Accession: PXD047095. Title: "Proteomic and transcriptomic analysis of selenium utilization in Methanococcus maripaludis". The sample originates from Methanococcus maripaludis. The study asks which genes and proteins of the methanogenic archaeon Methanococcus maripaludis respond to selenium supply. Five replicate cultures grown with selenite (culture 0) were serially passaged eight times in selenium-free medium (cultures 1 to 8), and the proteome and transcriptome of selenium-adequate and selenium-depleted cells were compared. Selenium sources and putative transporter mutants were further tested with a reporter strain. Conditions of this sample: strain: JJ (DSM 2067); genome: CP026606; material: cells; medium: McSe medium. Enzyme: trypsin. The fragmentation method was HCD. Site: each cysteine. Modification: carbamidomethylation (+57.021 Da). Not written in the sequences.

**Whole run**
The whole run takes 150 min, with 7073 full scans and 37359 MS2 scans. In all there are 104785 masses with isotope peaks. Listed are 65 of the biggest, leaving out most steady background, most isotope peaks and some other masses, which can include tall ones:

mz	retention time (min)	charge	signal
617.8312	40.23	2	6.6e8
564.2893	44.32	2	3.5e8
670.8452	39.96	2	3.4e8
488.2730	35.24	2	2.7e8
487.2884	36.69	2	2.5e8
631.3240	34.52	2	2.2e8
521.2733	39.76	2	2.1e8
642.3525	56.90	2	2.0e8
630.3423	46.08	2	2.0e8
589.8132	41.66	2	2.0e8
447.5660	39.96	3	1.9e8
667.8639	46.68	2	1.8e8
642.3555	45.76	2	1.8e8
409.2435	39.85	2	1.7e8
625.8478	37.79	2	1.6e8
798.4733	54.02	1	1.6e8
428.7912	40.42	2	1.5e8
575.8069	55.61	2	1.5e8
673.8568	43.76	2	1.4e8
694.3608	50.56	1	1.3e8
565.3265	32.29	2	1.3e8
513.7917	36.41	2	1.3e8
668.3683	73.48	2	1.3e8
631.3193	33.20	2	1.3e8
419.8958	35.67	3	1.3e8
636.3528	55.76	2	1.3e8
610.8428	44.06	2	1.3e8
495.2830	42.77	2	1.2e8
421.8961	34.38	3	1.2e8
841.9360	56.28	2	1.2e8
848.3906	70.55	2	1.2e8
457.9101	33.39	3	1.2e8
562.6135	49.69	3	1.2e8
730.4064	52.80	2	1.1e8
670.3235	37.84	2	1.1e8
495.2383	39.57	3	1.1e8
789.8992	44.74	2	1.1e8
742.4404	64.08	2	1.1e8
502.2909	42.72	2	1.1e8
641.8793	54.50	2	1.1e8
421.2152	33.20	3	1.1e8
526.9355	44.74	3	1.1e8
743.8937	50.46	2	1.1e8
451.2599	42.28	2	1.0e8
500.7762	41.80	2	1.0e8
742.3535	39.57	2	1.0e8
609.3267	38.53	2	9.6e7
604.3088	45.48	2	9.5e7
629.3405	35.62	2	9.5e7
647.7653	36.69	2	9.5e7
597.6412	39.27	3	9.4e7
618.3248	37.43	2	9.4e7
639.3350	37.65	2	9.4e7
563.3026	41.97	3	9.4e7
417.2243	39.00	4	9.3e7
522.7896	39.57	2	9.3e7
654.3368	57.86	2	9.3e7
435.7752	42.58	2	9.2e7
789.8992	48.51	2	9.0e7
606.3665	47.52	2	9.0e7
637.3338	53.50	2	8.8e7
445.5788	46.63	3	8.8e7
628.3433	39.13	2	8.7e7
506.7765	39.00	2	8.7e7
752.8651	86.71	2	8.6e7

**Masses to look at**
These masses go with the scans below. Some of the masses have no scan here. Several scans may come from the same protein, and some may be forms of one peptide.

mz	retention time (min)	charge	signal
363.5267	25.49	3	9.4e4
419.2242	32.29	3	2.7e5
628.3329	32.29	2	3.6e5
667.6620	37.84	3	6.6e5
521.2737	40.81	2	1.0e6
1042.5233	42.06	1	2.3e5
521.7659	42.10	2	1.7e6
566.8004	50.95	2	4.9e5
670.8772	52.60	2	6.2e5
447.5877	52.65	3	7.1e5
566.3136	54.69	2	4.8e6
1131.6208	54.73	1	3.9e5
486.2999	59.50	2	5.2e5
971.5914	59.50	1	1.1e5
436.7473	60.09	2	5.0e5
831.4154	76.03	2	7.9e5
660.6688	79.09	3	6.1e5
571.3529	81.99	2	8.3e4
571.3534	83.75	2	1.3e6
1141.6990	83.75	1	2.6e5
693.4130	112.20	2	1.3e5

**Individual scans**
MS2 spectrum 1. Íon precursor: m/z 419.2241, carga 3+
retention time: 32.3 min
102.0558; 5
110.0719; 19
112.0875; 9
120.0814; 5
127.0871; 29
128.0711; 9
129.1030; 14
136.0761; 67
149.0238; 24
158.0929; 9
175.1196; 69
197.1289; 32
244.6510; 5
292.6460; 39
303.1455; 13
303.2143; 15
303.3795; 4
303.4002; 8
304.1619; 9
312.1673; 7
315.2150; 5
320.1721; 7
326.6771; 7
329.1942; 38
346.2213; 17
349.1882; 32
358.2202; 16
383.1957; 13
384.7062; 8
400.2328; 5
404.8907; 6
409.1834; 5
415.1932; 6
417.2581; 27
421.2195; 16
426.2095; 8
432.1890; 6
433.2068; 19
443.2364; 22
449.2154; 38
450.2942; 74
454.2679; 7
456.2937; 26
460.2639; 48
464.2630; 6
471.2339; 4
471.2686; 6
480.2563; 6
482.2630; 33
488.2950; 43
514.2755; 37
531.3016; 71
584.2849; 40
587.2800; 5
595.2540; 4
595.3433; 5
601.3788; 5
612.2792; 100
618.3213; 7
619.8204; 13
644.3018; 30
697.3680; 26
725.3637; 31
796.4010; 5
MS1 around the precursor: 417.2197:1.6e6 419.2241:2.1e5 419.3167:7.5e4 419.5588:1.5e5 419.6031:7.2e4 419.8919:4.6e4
Peaks accounted for: 175.1196 (y1+ +R), 346.2213 (y2+ +K[Carbamyl]), 460.2639 (y3+ +N), 531.3016 (y4+ +A), 320.1721 (b2+ +YR), 449.2154 (b3+ +E), 612.2792 (b4+ +Y), 725.3637 (b5+ +L), 796.4010 (b6+ +A), 158.0929 (y1-NH3+), 329.1942 (y2-NH3+), 443.2364 (y3-NH3+), 514.2755 (y4-NH3+), 303.1455 (b2-NH3+), 432.1890 (b3-NH3+), 595.2540 (b4-NH3+), 421.2195 (a3+), 584.2849 (a4+), 697.3680 (a5+), 102.0558 (imm(E)), 112.0875 (imm(R-NH3)), 136.0761 (imm(Y))
Candidates:
  YREYLANK[Carbamyl]R, probability 0.90
Source protein: non-specific serine/threonine protein kinase (HNP85_001885, A0A8T4CP15)

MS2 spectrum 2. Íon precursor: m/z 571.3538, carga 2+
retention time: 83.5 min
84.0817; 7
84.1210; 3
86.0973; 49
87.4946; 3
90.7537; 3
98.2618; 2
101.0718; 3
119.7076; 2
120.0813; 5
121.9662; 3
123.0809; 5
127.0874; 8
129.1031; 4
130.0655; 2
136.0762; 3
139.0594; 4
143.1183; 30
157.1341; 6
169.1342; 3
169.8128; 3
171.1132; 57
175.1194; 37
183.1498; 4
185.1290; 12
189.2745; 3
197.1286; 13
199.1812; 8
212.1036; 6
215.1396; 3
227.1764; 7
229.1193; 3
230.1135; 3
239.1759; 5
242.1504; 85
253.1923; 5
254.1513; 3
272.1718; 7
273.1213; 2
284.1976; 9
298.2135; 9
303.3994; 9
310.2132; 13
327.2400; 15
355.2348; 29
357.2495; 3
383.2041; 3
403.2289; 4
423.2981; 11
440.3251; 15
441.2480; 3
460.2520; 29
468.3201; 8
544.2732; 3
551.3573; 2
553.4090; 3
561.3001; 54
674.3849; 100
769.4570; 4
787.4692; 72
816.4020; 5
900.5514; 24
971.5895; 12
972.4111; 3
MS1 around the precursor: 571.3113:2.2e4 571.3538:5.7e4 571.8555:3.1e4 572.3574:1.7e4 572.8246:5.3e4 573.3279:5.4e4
Peaks accounted for: 175.1194 (y1+ +R), 403.2289 (y3+ +ID), 460.2520 (y4+ +G), 561.3001 (y5+ +T), 674.3849 (y6+ +I), 787.4692 (y7+ +L), 900.5514 (y8+ +L), 971.5895 (y9+ +A), 171.1132 (b2+ +GL), 242.1504 (b3+ +A), 355.2348 (b4+ +L), 468.3201 (b5+ +L), 273.1213 (y2-NH3+), 544.2732 (y5-NH3+), 769.4570 (y7-H2O+), 143.1183 (a2+), 327.2400 (a4+), 440.3251 (a5+), 157.1341 (internal LA-CO), 185.1290 (internal LA), 197.1286 (internal IT-H2O), 199.1812 (internal LL-CO), 215.1396 (internal IT), 227.1764 (internal LL), 229.1193 (internal ID), 298.2135 (internal LAL), 86.0973 (imm(L/I))
Candidates:
  GLALLITGIDR, probability 0.99
Source protein: Proteasome subunit alpha (psmA, Q6M0L9)

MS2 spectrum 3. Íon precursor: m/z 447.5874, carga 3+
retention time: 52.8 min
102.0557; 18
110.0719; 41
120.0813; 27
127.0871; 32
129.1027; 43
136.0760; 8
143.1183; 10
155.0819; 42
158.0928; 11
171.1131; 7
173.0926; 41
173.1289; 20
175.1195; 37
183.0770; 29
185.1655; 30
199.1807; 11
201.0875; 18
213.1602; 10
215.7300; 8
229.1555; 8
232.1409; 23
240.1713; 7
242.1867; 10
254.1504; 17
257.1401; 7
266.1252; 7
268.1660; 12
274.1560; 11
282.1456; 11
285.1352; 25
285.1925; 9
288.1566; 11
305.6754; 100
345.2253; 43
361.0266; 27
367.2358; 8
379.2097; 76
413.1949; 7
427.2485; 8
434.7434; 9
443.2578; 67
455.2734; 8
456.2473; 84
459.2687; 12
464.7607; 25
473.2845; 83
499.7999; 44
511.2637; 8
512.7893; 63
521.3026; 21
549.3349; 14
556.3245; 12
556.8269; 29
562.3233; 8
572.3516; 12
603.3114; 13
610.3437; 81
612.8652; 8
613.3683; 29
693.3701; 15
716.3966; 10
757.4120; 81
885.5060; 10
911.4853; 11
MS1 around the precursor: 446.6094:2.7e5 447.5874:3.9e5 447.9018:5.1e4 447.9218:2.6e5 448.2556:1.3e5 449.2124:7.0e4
Peaks accounted for: 175.1195 (y1+ +R), 232.1409 (y2+ +G), 345.2253 (y3+ +L), 473.2845 (y4+ +Q), 610.3437 (y5+ +H), 305.6754 (y5++), 757.4120 (y6+ +F), 379.2097 (y6++), 464.7607 (y7++ +K[Carbamyl]), 521.3026 (y8++ +L), 201.0875 (b2+ +EA), 434.7434 (b7++), 158.0928 (y1-NH3+), 455.2734 (y4-H2O+), 911.4853 (y7-NH3+), 456.2473 (y7-NH3++), 512.7893 (y8-NH3++), 562.3233 (y9-NH3++), 183.0770 (b2-H2O+), 282.1456 (b3-H2O+), 102.0557 (a1+), 173.0926 (a2+), 143.1183 (internal AV-CO), 171.1131 (internal AV), 185.1655 (internal VL-CO), 213.1602 (internal VL), 257.1401 (internal FH-CO), 266.1252 (internal HQ), 285.1352 (internal FH), 285.1925 (internal LK[Carbamyl]), 413.1949 (internal FHQ), 110.0719 (imm(H)), 120.0813 (imm(F))
Candidates:
  EAVLK[Carbamyl]FHQLGR, probability 0.85
Source protein: non-specific serine/threonine protein kinase (HNP85_001885, A0A8T4CP15)

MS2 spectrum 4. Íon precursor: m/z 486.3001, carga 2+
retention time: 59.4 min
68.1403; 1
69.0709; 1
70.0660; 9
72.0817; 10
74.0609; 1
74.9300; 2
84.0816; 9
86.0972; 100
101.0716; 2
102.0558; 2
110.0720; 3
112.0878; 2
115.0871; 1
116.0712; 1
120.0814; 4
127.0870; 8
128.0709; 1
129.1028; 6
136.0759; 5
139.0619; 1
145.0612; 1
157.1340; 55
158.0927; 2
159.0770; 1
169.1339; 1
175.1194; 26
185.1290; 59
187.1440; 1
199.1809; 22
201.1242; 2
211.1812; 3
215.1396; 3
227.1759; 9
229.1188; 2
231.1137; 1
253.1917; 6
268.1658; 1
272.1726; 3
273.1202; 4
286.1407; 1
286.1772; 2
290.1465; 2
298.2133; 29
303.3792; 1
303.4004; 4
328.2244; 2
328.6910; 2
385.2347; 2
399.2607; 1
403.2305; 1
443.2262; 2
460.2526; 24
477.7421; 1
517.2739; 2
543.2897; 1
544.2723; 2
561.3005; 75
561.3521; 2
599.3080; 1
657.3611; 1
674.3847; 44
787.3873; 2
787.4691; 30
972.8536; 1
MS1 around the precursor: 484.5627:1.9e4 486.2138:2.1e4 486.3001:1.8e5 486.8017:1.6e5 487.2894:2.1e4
Relative to scan 2, this peptide measures about 170.11 Da lighter. The peaks in common include that scan's y1+, y3+, y4+, y5+, y6+ and y7+. Moved by the same mass: scan 2's b4+ to 185.1290 (b2+ here), b5+ to 298.2133 (b3+ here).
Peaks accounted for: 175.1194 (y1+ +R), 290.1465 (y2+ +D), 403.2305 (y3+ +I), 460.2526 (y4+ +G), 561.3005 (y5+ +T), 674.3847 (y6+ +I), 787.4691 (y7+ +L), 185.1290 (b2+ +AL), 298.2133 (b3+ +L), 158.0927 (y1-NH3+), 273.1202 (y2-NH3+), 443.2262 (y4-NH3+), 543.2897 (y5-H2O+), 544.2723 (y5-NH3+), 657.3611 (y6-NH3+), 328.6910 (y6-H2O++), 385.2347 (y7-H2O++), 157.1340 (a2+), 159.0770 (internal TG), 187.1440 (internal IT-CO), 199.1809 (internal LL-CO), 201.1242 (internal ID-CO), 215.1396 (internal IT), 227.1759 (internal LL), 229.1188 (internal ID), 286.1407 (internal GID), 328.2244 (internal LIT), 74.0609 (imm(T)), 86.0972 (imm(L/I)), 112.0878 (imm(R-NH3))
Candidates:
  ALLITGIDR, probability 0.99
Source protein: Proteasome subunit alpha (psmA, Q6M0L9)

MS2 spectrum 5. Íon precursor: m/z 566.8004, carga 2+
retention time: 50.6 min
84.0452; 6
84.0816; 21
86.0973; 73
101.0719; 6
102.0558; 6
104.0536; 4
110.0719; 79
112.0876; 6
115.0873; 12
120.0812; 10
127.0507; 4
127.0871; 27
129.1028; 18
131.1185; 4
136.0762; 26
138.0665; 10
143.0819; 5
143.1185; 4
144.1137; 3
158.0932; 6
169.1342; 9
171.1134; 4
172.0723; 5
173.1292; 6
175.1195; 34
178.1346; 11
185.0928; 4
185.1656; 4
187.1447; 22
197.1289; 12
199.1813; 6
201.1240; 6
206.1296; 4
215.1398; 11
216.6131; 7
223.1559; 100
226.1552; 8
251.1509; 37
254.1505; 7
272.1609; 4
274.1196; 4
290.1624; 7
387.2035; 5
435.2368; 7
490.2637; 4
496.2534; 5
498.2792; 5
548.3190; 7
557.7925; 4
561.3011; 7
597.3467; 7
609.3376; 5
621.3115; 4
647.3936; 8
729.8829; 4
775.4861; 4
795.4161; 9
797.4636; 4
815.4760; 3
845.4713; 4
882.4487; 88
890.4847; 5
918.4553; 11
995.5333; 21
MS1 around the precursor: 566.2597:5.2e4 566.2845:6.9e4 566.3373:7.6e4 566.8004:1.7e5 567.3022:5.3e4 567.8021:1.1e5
Peaks accounted for: 175.1195 (y1+ +R), 496.2534 (y4+ +YAS), 609.3376 (y5+ +L), 795.4161 (y6+ +W), 882.4487 (y7+ +S), 995.5333 (y8+ +I), 251.1509 (b2+ +HI), 158.0932 (y1-NH3+), 223.1559 (a2+), 557.7925 (parent-H2O++), 173.1292 (internal IS-CO), 201.1240 (internal IS), 274.1196 (internal SW), 387.2035 (internal ISW), 86.0973 (imm(L/I)), 110.0719 (imm(H)), 112.0876 (imm(R-NH3)), 136.0762 (imm(Y))
Candidates:
  HISWLYASR, probability 0.99
Source protein: non-specific serine/threonine protein kinase (HNP85_001885, A0A8T4CP15)

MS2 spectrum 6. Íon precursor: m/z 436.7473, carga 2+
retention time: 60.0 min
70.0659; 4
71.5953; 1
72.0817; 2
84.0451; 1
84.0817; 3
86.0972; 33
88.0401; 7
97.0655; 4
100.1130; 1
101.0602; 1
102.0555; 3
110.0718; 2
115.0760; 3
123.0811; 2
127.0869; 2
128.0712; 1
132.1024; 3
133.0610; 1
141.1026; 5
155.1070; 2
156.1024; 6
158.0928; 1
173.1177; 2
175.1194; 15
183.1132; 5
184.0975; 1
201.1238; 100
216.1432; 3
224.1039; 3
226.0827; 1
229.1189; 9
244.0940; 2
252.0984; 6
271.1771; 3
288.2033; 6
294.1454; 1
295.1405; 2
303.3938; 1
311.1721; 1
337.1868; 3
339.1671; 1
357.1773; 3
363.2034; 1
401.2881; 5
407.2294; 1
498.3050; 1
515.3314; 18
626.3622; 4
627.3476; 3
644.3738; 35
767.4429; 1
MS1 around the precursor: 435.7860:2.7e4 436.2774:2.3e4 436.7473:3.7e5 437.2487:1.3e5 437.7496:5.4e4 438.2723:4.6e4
Peaks accounted for: 175.1194 (y1+ +R), 288.2033 (y2+ +L), 401.2881 (y3+ +L), 515.3314 (y4+ +N), 644.3738 (y5+ +E), 229.1189 (b2+ +DL), 158.0928 (y1-NH3+), 271.1771 (y2-NH3+), 498.3050 (y4-NH3+), 626.3622 (y5-H2O+), 627.3476 (y5-NH3+), 88.0401 (a1+), 201.1238 (a2+), 226.0827 (internal EN-H2O), 244.0940 (internal EN), 339.1671 (internal LEN-H2O), 357.1773 (internal LEN), 84.0451 (imm(E-H2O)), 86.0972 (imm(L/I)), 102.0555 (imm(E))
Candidates:
  DLENLLR, probability 0.40
  DIENLLR, probability 0.40
  DLENILR, probability 0.15
Mass alone cannot separate the I and L versions.
Source protein: non-specific serine/threonine protein kinase (HNP85_001885, A0A8T4CP15)

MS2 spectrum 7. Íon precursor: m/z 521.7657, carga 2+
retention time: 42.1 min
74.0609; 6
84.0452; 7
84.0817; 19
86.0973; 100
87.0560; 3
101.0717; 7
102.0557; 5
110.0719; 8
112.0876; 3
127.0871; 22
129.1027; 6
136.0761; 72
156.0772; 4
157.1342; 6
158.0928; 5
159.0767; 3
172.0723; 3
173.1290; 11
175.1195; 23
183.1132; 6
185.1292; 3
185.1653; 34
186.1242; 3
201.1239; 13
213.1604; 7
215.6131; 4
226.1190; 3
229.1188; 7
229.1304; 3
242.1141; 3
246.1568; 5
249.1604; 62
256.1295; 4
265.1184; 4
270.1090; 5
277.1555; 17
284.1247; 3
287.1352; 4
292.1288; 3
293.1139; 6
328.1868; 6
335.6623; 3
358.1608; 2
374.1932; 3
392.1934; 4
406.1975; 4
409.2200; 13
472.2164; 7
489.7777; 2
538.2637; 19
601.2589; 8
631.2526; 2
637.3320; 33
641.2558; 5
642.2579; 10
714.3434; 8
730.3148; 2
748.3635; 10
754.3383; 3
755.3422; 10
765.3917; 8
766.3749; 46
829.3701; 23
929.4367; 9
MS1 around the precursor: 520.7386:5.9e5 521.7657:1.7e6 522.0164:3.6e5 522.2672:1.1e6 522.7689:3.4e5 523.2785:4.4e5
Peaks accounted for: 175.1195 (y1+ +R), 246.1568 (y2+ +A), 409.2200 (y3+ +Y), 538.2637 (y4+ +E), 637.3320 (y5+ +V), 766.3749 (y6+ +Q[Deamidated]), 929.4367 (y7+ +Y), 277.1555 (b2+ +LY), 406.1975 (b3+ +Q[Deamidated]), 158.0928 (y1-NH3+), 229.1304 (y2-NH3+), 392.1934 (y3-NH3+), 748.3635 (y6-H2O+), 249.1604 (a2+), 201.1239 (internal Q[Deamidated]V-CO), 229.1188 (internal Q[Deamidated]V), 265.1184 (internal YQ[Deamidated]-CO), 293.1139 (internal YQ[Deamidated]), 358.1608 (internal Q[Deamidated]VE), 84.0452 (imm(E-H2O)), 86.0973 (imm(L/I)), 102.0557 (imm(E)), 112.0876 (imm(R-NH3)), 136.0761 (imm(Y))
Candidates:
  LYQ[Deamidated]VEYAR, probability 0.99
Source protein: Proteasome subunit alpha (psmA, Q6M0L9)

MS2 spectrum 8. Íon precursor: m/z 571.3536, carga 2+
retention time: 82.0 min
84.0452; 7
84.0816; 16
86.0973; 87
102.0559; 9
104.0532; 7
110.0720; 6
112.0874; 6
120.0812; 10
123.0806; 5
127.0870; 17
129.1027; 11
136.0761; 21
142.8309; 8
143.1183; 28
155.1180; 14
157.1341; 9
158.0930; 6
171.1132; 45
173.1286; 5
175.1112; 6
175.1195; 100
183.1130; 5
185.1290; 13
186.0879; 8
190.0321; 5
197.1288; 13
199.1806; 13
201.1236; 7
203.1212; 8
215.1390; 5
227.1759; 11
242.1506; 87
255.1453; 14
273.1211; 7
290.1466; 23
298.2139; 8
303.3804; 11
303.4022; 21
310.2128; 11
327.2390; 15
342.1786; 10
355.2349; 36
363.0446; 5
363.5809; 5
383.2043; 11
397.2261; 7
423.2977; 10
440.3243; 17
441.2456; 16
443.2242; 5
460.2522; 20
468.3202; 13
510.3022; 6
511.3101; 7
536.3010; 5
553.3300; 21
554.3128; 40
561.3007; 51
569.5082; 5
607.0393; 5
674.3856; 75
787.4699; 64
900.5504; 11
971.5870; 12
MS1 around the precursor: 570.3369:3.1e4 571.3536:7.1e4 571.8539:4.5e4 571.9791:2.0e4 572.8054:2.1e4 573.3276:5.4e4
The same precursor as scan 2, but 2 min earlier. Recurring here: that scan's b5+, y1+, y4+, y5+, y6+, y7+, y8+ and y9+.
Peaks accounted for: 175.1195 (y1+ +R), 290.1466 (y2+ +D), 460.2522 (y4+ +GI), 561.3007 (y5+ +T), 674.3856 (y6+ +I), 787.4699 (y7+ +L), 900.5504 (y8+ +L), 971.5870 (y9+ +A), 171.1132 (b2+ +GL), 242.1506 (b3+ +A), 355.2349 (b4+ +L), 468.3202 (b5+ +L), 158.0930 (y1-NH3+), 273.1211 (y2-NH3+), 443.2242 (y4-NH3+), 143.1183 (a2+), 327.2390 (a4+), 440.3243 (a5+), 157.1341 (internal LA-CO), 185.1290 (internal LA), 197.1288 (internal IT-H2O), 199.1806 (internal LL-CO), 215.1390 (internal IT), 227.1759 (internal LL), 298.2139 (internal LAL), 86.0973 (imm(L/I)), 112.0874 (imm(R-NH3))
Candidates:
  GLALLITGIDR, probability 0.99
Source protein: Proteasome subunit alpha (psmA, Q6M0L9)

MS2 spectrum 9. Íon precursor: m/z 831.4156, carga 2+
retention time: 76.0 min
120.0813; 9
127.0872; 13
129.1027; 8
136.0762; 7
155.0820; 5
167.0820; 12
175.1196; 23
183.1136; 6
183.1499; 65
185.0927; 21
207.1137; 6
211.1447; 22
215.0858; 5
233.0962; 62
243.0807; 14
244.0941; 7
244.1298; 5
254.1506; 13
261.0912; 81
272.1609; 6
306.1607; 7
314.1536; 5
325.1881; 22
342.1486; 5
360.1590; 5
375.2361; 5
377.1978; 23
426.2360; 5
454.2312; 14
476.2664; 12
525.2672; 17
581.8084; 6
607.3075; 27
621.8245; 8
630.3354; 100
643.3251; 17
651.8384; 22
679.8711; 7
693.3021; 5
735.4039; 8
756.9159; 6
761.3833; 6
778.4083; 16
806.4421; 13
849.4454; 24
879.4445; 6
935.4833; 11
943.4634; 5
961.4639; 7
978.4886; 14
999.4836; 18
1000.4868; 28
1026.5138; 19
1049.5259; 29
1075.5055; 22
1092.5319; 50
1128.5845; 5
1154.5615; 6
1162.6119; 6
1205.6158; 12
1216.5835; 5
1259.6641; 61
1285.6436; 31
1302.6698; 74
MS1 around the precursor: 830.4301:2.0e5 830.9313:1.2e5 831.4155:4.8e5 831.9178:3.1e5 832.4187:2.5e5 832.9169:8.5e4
Peaks accounted for: -
Candidates: not identified

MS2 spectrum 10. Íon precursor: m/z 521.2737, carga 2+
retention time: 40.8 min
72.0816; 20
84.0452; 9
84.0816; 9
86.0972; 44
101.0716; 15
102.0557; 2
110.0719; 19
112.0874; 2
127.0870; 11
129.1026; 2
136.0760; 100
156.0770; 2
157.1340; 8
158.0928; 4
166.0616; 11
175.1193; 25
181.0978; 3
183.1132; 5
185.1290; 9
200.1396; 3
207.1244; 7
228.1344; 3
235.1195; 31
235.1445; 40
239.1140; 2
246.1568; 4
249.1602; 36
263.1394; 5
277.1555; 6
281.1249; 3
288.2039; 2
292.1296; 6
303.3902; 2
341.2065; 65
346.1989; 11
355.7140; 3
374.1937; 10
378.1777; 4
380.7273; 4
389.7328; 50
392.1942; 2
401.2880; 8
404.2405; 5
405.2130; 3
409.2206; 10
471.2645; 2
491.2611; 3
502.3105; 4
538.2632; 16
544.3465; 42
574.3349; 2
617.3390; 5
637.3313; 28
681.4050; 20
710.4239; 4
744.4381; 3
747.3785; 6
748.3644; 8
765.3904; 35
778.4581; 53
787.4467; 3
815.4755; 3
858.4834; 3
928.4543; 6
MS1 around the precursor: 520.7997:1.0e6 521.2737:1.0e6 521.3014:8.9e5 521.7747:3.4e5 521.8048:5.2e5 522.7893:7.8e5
Compared with scan 7, the neutral mass is about 0.98 Da lighter. The peaks in common include that scan's b2+, y1+, y2+, y3+, y4+ and y5+. Moved by the same mass: that scan's b3+ to 405.2130, y6+ to 765.3904, y7+ to 928.4543.
Peaks accounted for: 175.1193 (y1+ +R), 246.1568 (y2+ +A), 409.2206 (y3+ +Y), 538.2632 (y4+ +E), 637.3313 (y5+ +V), 765.3904 (y6+ +Q), 928.4543 (y7+ +Y), 277.1555 (b2+ +LY), 405.2130 (b3+ +Q), 158.0928 (y1-NH3+), 392.1942 (y3-NH3+), 747.3785 (y6-H2O+), 748.3644 (y6-NH3+), 374.1937 (y6-H2O++), 249.1602 (a2+), 200.1396 (internal QV-CO), 228.1344 (internal QV), 292.1296 (internal YQ), 72.0816 (imm(V)), 84.0452 (imm(E-H2O)), 86.0972 (imm(L/I)), 101.0716 (imm(Q)), 102.0557 (imm(E)), 112.0874 (imm(R-NH3)), 136.0760 (imm(Y))
Candidates:
  LYQVEYAR, probability 0.99
Source protein: Proteasome subunit alpha (psmA, Q6M0L9)

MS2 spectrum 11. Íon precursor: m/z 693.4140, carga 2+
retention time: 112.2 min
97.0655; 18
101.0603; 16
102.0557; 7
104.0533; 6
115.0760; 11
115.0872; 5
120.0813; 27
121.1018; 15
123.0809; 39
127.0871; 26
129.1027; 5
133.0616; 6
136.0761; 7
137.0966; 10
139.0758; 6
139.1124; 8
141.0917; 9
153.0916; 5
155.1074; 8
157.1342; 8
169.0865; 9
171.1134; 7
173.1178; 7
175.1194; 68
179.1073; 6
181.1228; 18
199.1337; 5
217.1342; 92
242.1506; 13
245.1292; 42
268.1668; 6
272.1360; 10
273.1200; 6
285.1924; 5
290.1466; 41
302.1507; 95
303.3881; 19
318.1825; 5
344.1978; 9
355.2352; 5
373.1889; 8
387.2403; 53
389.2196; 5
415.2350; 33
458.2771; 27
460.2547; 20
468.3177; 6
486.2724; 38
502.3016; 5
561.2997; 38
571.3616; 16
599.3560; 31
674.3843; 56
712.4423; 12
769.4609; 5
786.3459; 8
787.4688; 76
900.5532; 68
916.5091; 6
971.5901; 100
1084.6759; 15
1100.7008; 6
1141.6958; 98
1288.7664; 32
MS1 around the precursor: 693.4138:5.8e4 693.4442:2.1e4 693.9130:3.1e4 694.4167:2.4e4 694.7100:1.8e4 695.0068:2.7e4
Compared with scan 2, this peptide measures about 244.12 Da heavier. The peaks in common include scan 2's y1+, y4+, y5+, y6+, y7+, y8+ and y9+. Moved by the same mass: scan 2's b2+ to 415.2350 (b4+ here), b3+ to 486.2724 (b5+ here), b4+ to 599.3560 (b6+ here), b5+ to 712.4423 (b7+ here).
Peaks accounted for: 175.1194 (y1+ +R), 290.1466 (y2+ +D), 460.2547 (y4+ +GI), 561.2997 (y5+ +T), 674.3843 (y6+ +I), 787.4688 (y7+ +L), 900.5532 (y8+ +L), 971.5901 (y9+ +A), 1084.6759 (y10+ +L), 1141.6958 (y11+ +G), 1288.7664 (y12+ +F), 245.1292 (b2+ +PF), 302.1507 (b3+ +G), 415.2350 (b4+ +L), 486.2724 (b5+ +A), 599.3560 (b6+ +L), 712.4423 (b7+ +L), 272.1360 (y2-H2O+), 273.1200 (y2-NH3+), 769.4609 (y7-H2O+), 217.1342 (a2+), 387.2403 (a4+), 458.2771 (a5+), 571.3616 (a6+), 171.1134 (internal GL), 242.1506 (internal GLA), 318.1825 (internal FGL), 355.2352 (internal GLAL), 389.2196 (internal FGLA), 120.0813 (imm(F))
Candidates:
  PFGLALLITGIDR, probability 0.99
Source protein: Proteasome subunit alpha (psmA, Q6M0L9)

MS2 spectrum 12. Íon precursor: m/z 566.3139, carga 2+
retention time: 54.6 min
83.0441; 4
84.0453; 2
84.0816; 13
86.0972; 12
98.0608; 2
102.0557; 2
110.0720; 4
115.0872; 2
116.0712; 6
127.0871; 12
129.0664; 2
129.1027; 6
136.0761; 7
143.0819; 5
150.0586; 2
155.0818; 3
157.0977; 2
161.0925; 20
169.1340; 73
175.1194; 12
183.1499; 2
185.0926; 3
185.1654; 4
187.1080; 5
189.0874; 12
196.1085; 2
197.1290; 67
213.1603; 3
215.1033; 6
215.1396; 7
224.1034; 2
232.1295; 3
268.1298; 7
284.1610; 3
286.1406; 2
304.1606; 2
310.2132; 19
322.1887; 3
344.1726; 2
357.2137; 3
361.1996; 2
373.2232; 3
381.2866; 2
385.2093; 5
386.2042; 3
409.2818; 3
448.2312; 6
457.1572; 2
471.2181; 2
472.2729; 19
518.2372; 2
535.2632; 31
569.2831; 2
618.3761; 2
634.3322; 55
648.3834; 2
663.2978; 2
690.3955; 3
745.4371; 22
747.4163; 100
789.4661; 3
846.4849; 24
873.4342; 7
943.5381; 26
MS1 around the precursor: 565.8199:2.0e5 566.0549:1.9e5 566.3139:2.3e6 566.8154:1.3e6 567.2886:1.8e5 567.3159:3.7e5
Peaks accounted for: 175.1194 (y1+ +R), 361.1996 (y2+ +W), 448.2312 (y3+ +S), 535.2632 (y4+ +S), 634.3322 (y5+ +V), 747.4163 (y6+ +I), 846.4849 (y7+ +V), 943.5381 (y8+ +P), 472.2729 (y8++), 189.0874 (b2+ +TS), 286.1406 (b3+ +P), 385.2093 (b4+ +V), 344.1726 (y2-NH3+), 518.2372 (y4-NH3+), 268.1298 (b3-H2O+), 161.0925 (a2+), 357.2137 (a4+), 157.0977 (internal SP-CO), 169.1340 (internal PV-CO), 185.0926 (internal SP), 185.1654 (internal VI-CO), 187.1080 (internal VS), 197.1290 (internal PV), 213.1603 (internal VI), 284.1610 (internal SPV), 310.2132 (internal PVI), 409.2818 (internal PVIV), 86.0972 (imm(L/I))
Candidates:
  TSPVIVSSWR, probability 0.99
Source protein: Methanogenesis imperfect marker protein 11 (HNP89_000136, A0A7J9P998)

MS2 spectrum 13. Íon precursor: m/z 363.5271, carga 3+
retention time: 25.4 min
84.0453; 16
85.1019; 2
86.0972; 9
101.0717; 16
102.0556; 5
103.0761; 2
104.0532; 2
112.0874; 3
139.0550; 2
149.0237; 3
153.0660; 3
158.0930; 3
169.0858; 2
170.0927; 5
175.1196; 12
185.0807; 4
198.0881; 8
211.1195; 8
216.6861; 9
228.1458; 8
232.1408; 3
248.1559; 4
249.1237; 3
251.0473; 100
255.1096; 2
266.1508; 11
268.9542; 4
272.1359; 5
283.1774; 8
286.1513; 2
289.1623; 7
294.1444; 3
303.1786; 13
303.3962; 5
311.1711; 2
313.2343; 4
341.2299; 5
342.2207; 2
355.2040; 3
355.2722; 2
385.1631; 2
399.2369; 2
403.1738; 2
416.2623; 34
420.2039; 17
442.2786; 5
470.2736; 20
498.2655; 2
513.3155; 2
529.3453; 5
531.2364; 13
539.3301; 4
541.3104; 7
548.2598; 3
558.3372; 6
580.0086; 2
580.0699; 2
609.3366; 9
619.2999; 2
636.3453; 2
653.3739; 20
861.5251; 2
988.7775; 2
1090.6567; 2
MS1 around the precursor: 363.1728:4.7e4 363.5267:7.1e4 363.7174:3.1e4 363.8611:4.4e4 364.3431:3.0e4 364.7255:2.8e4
Peaks accounted for: 175.1196 (y1+ +R), 289.1623 (y2+ +N), 420.2039 (y3+ +M), 548.2598 (y4+ +Q), 619.2999 (y5+ +A), 228.1458 (b2+ +AR), 341.2299 (b3+ +I), 470.2736 (b4+ +E), 541.3104 (b5+ +A), 158.0930 (y1-NH3+), 272.1359 (y2-NH3+), 403.1738 (y3-NH3+), 531.2364 (y4-NH3+), 211.1195 (b2-NH3+), 313.2343 (a3+), 442.2786 (a4+), 513.3155 (a5+), 399.2369 (internal RIE), 84.0453 (imm(E-H2O)), 86.0972 (imm(L/I)), 101.0717 (imm(Q)), 102.0556 (imm(E)), 104.0532 (imm(M)), 112.0874 (imm(R-NH3))
Candidates:
  ARIEAQMNR, probability 0.50
  ARLEAQMNR, probability 0.50
Mass alone cannot separate the I and L versions.
Source protein: Proteasome subunit alpha (psmA, Q6M0L9)

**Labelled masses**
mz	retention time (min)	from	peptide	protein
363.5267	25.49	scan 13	ARIEAQMNR (I or L uncertain)	psmA
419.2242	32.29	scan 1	YREYLANK[Carbamyl]R	non-specific serine/threonine protein kinase (A0A8T4CP15)
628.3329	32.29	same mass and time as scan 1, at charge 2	YREYLANK[Carbamyl]R	non-specific serine/threonine protein kinase (A0A8T4CP15)
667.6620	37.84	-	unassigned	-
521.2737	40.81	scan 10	LYQVEYAR	psmA
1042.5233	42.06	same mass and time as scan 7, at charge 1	LYQ[Deamidated]VEYAR	psmA
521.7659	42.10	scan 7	LYQ[Deamidated]VEYAR	psmA
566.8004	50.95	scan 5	HISWLYASR	non-specific serine/threonine protein kinase (A0A8T4CP15)
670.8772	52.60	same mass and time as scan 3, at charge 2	EAVLK[Carbamyl]FHQLGR	non-specific serine/threonine protein kinase (A0A8T4CP15)
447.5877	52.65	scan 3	EAVLK[Carbamyl]FHQLGR	non-specific serine/threonine protein kinase (A0A8T4CP15)
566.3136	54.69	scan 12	TSPVIVSSWR	Methanogenesis imperfect marker protein 11 (A0A7J9P998)
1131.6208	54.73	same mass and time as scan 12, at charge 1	TSPVIVSSWR	Methanogenesis imperfect marker protein 11 (A0A7J9P998)
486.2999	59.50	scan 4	ALLITGIDR	psmA
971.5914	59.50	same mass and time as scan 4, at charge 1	ALLITGIDR	psmA
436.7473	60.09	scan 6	DLENLLR (I or L uncertain)	non-specific serine/threonine protein kinase (A0A8T4CP15)
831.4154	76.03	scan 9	unassigned	-
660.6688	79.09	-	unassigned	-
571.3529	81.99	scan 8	GLALLITGIDR	psmA
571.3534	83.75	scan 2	GLALLITGIDR	psmA
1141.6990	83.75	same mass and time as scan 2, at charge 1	GLALLITGIDR	psmA
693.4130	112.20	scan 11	PFGLALLITGIDR	psmA

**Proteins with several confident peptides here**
- Scans 1, 3, 5 and 6: 4 peptides of non-specific serine/threonine protein kinase (HNP85_001885, A0A8T4CP15). These scans cover residues 104-114, 123-140 and 265-271 of its 298 residues.
- Scans 2, 4, 7, 8, 10, 11 and 13: 5 peptides of Proteasome subunit alpha (psmA, Q6M0L9). These scans cover residues 23-30, 94-102 and 133-145 of its 259 residues.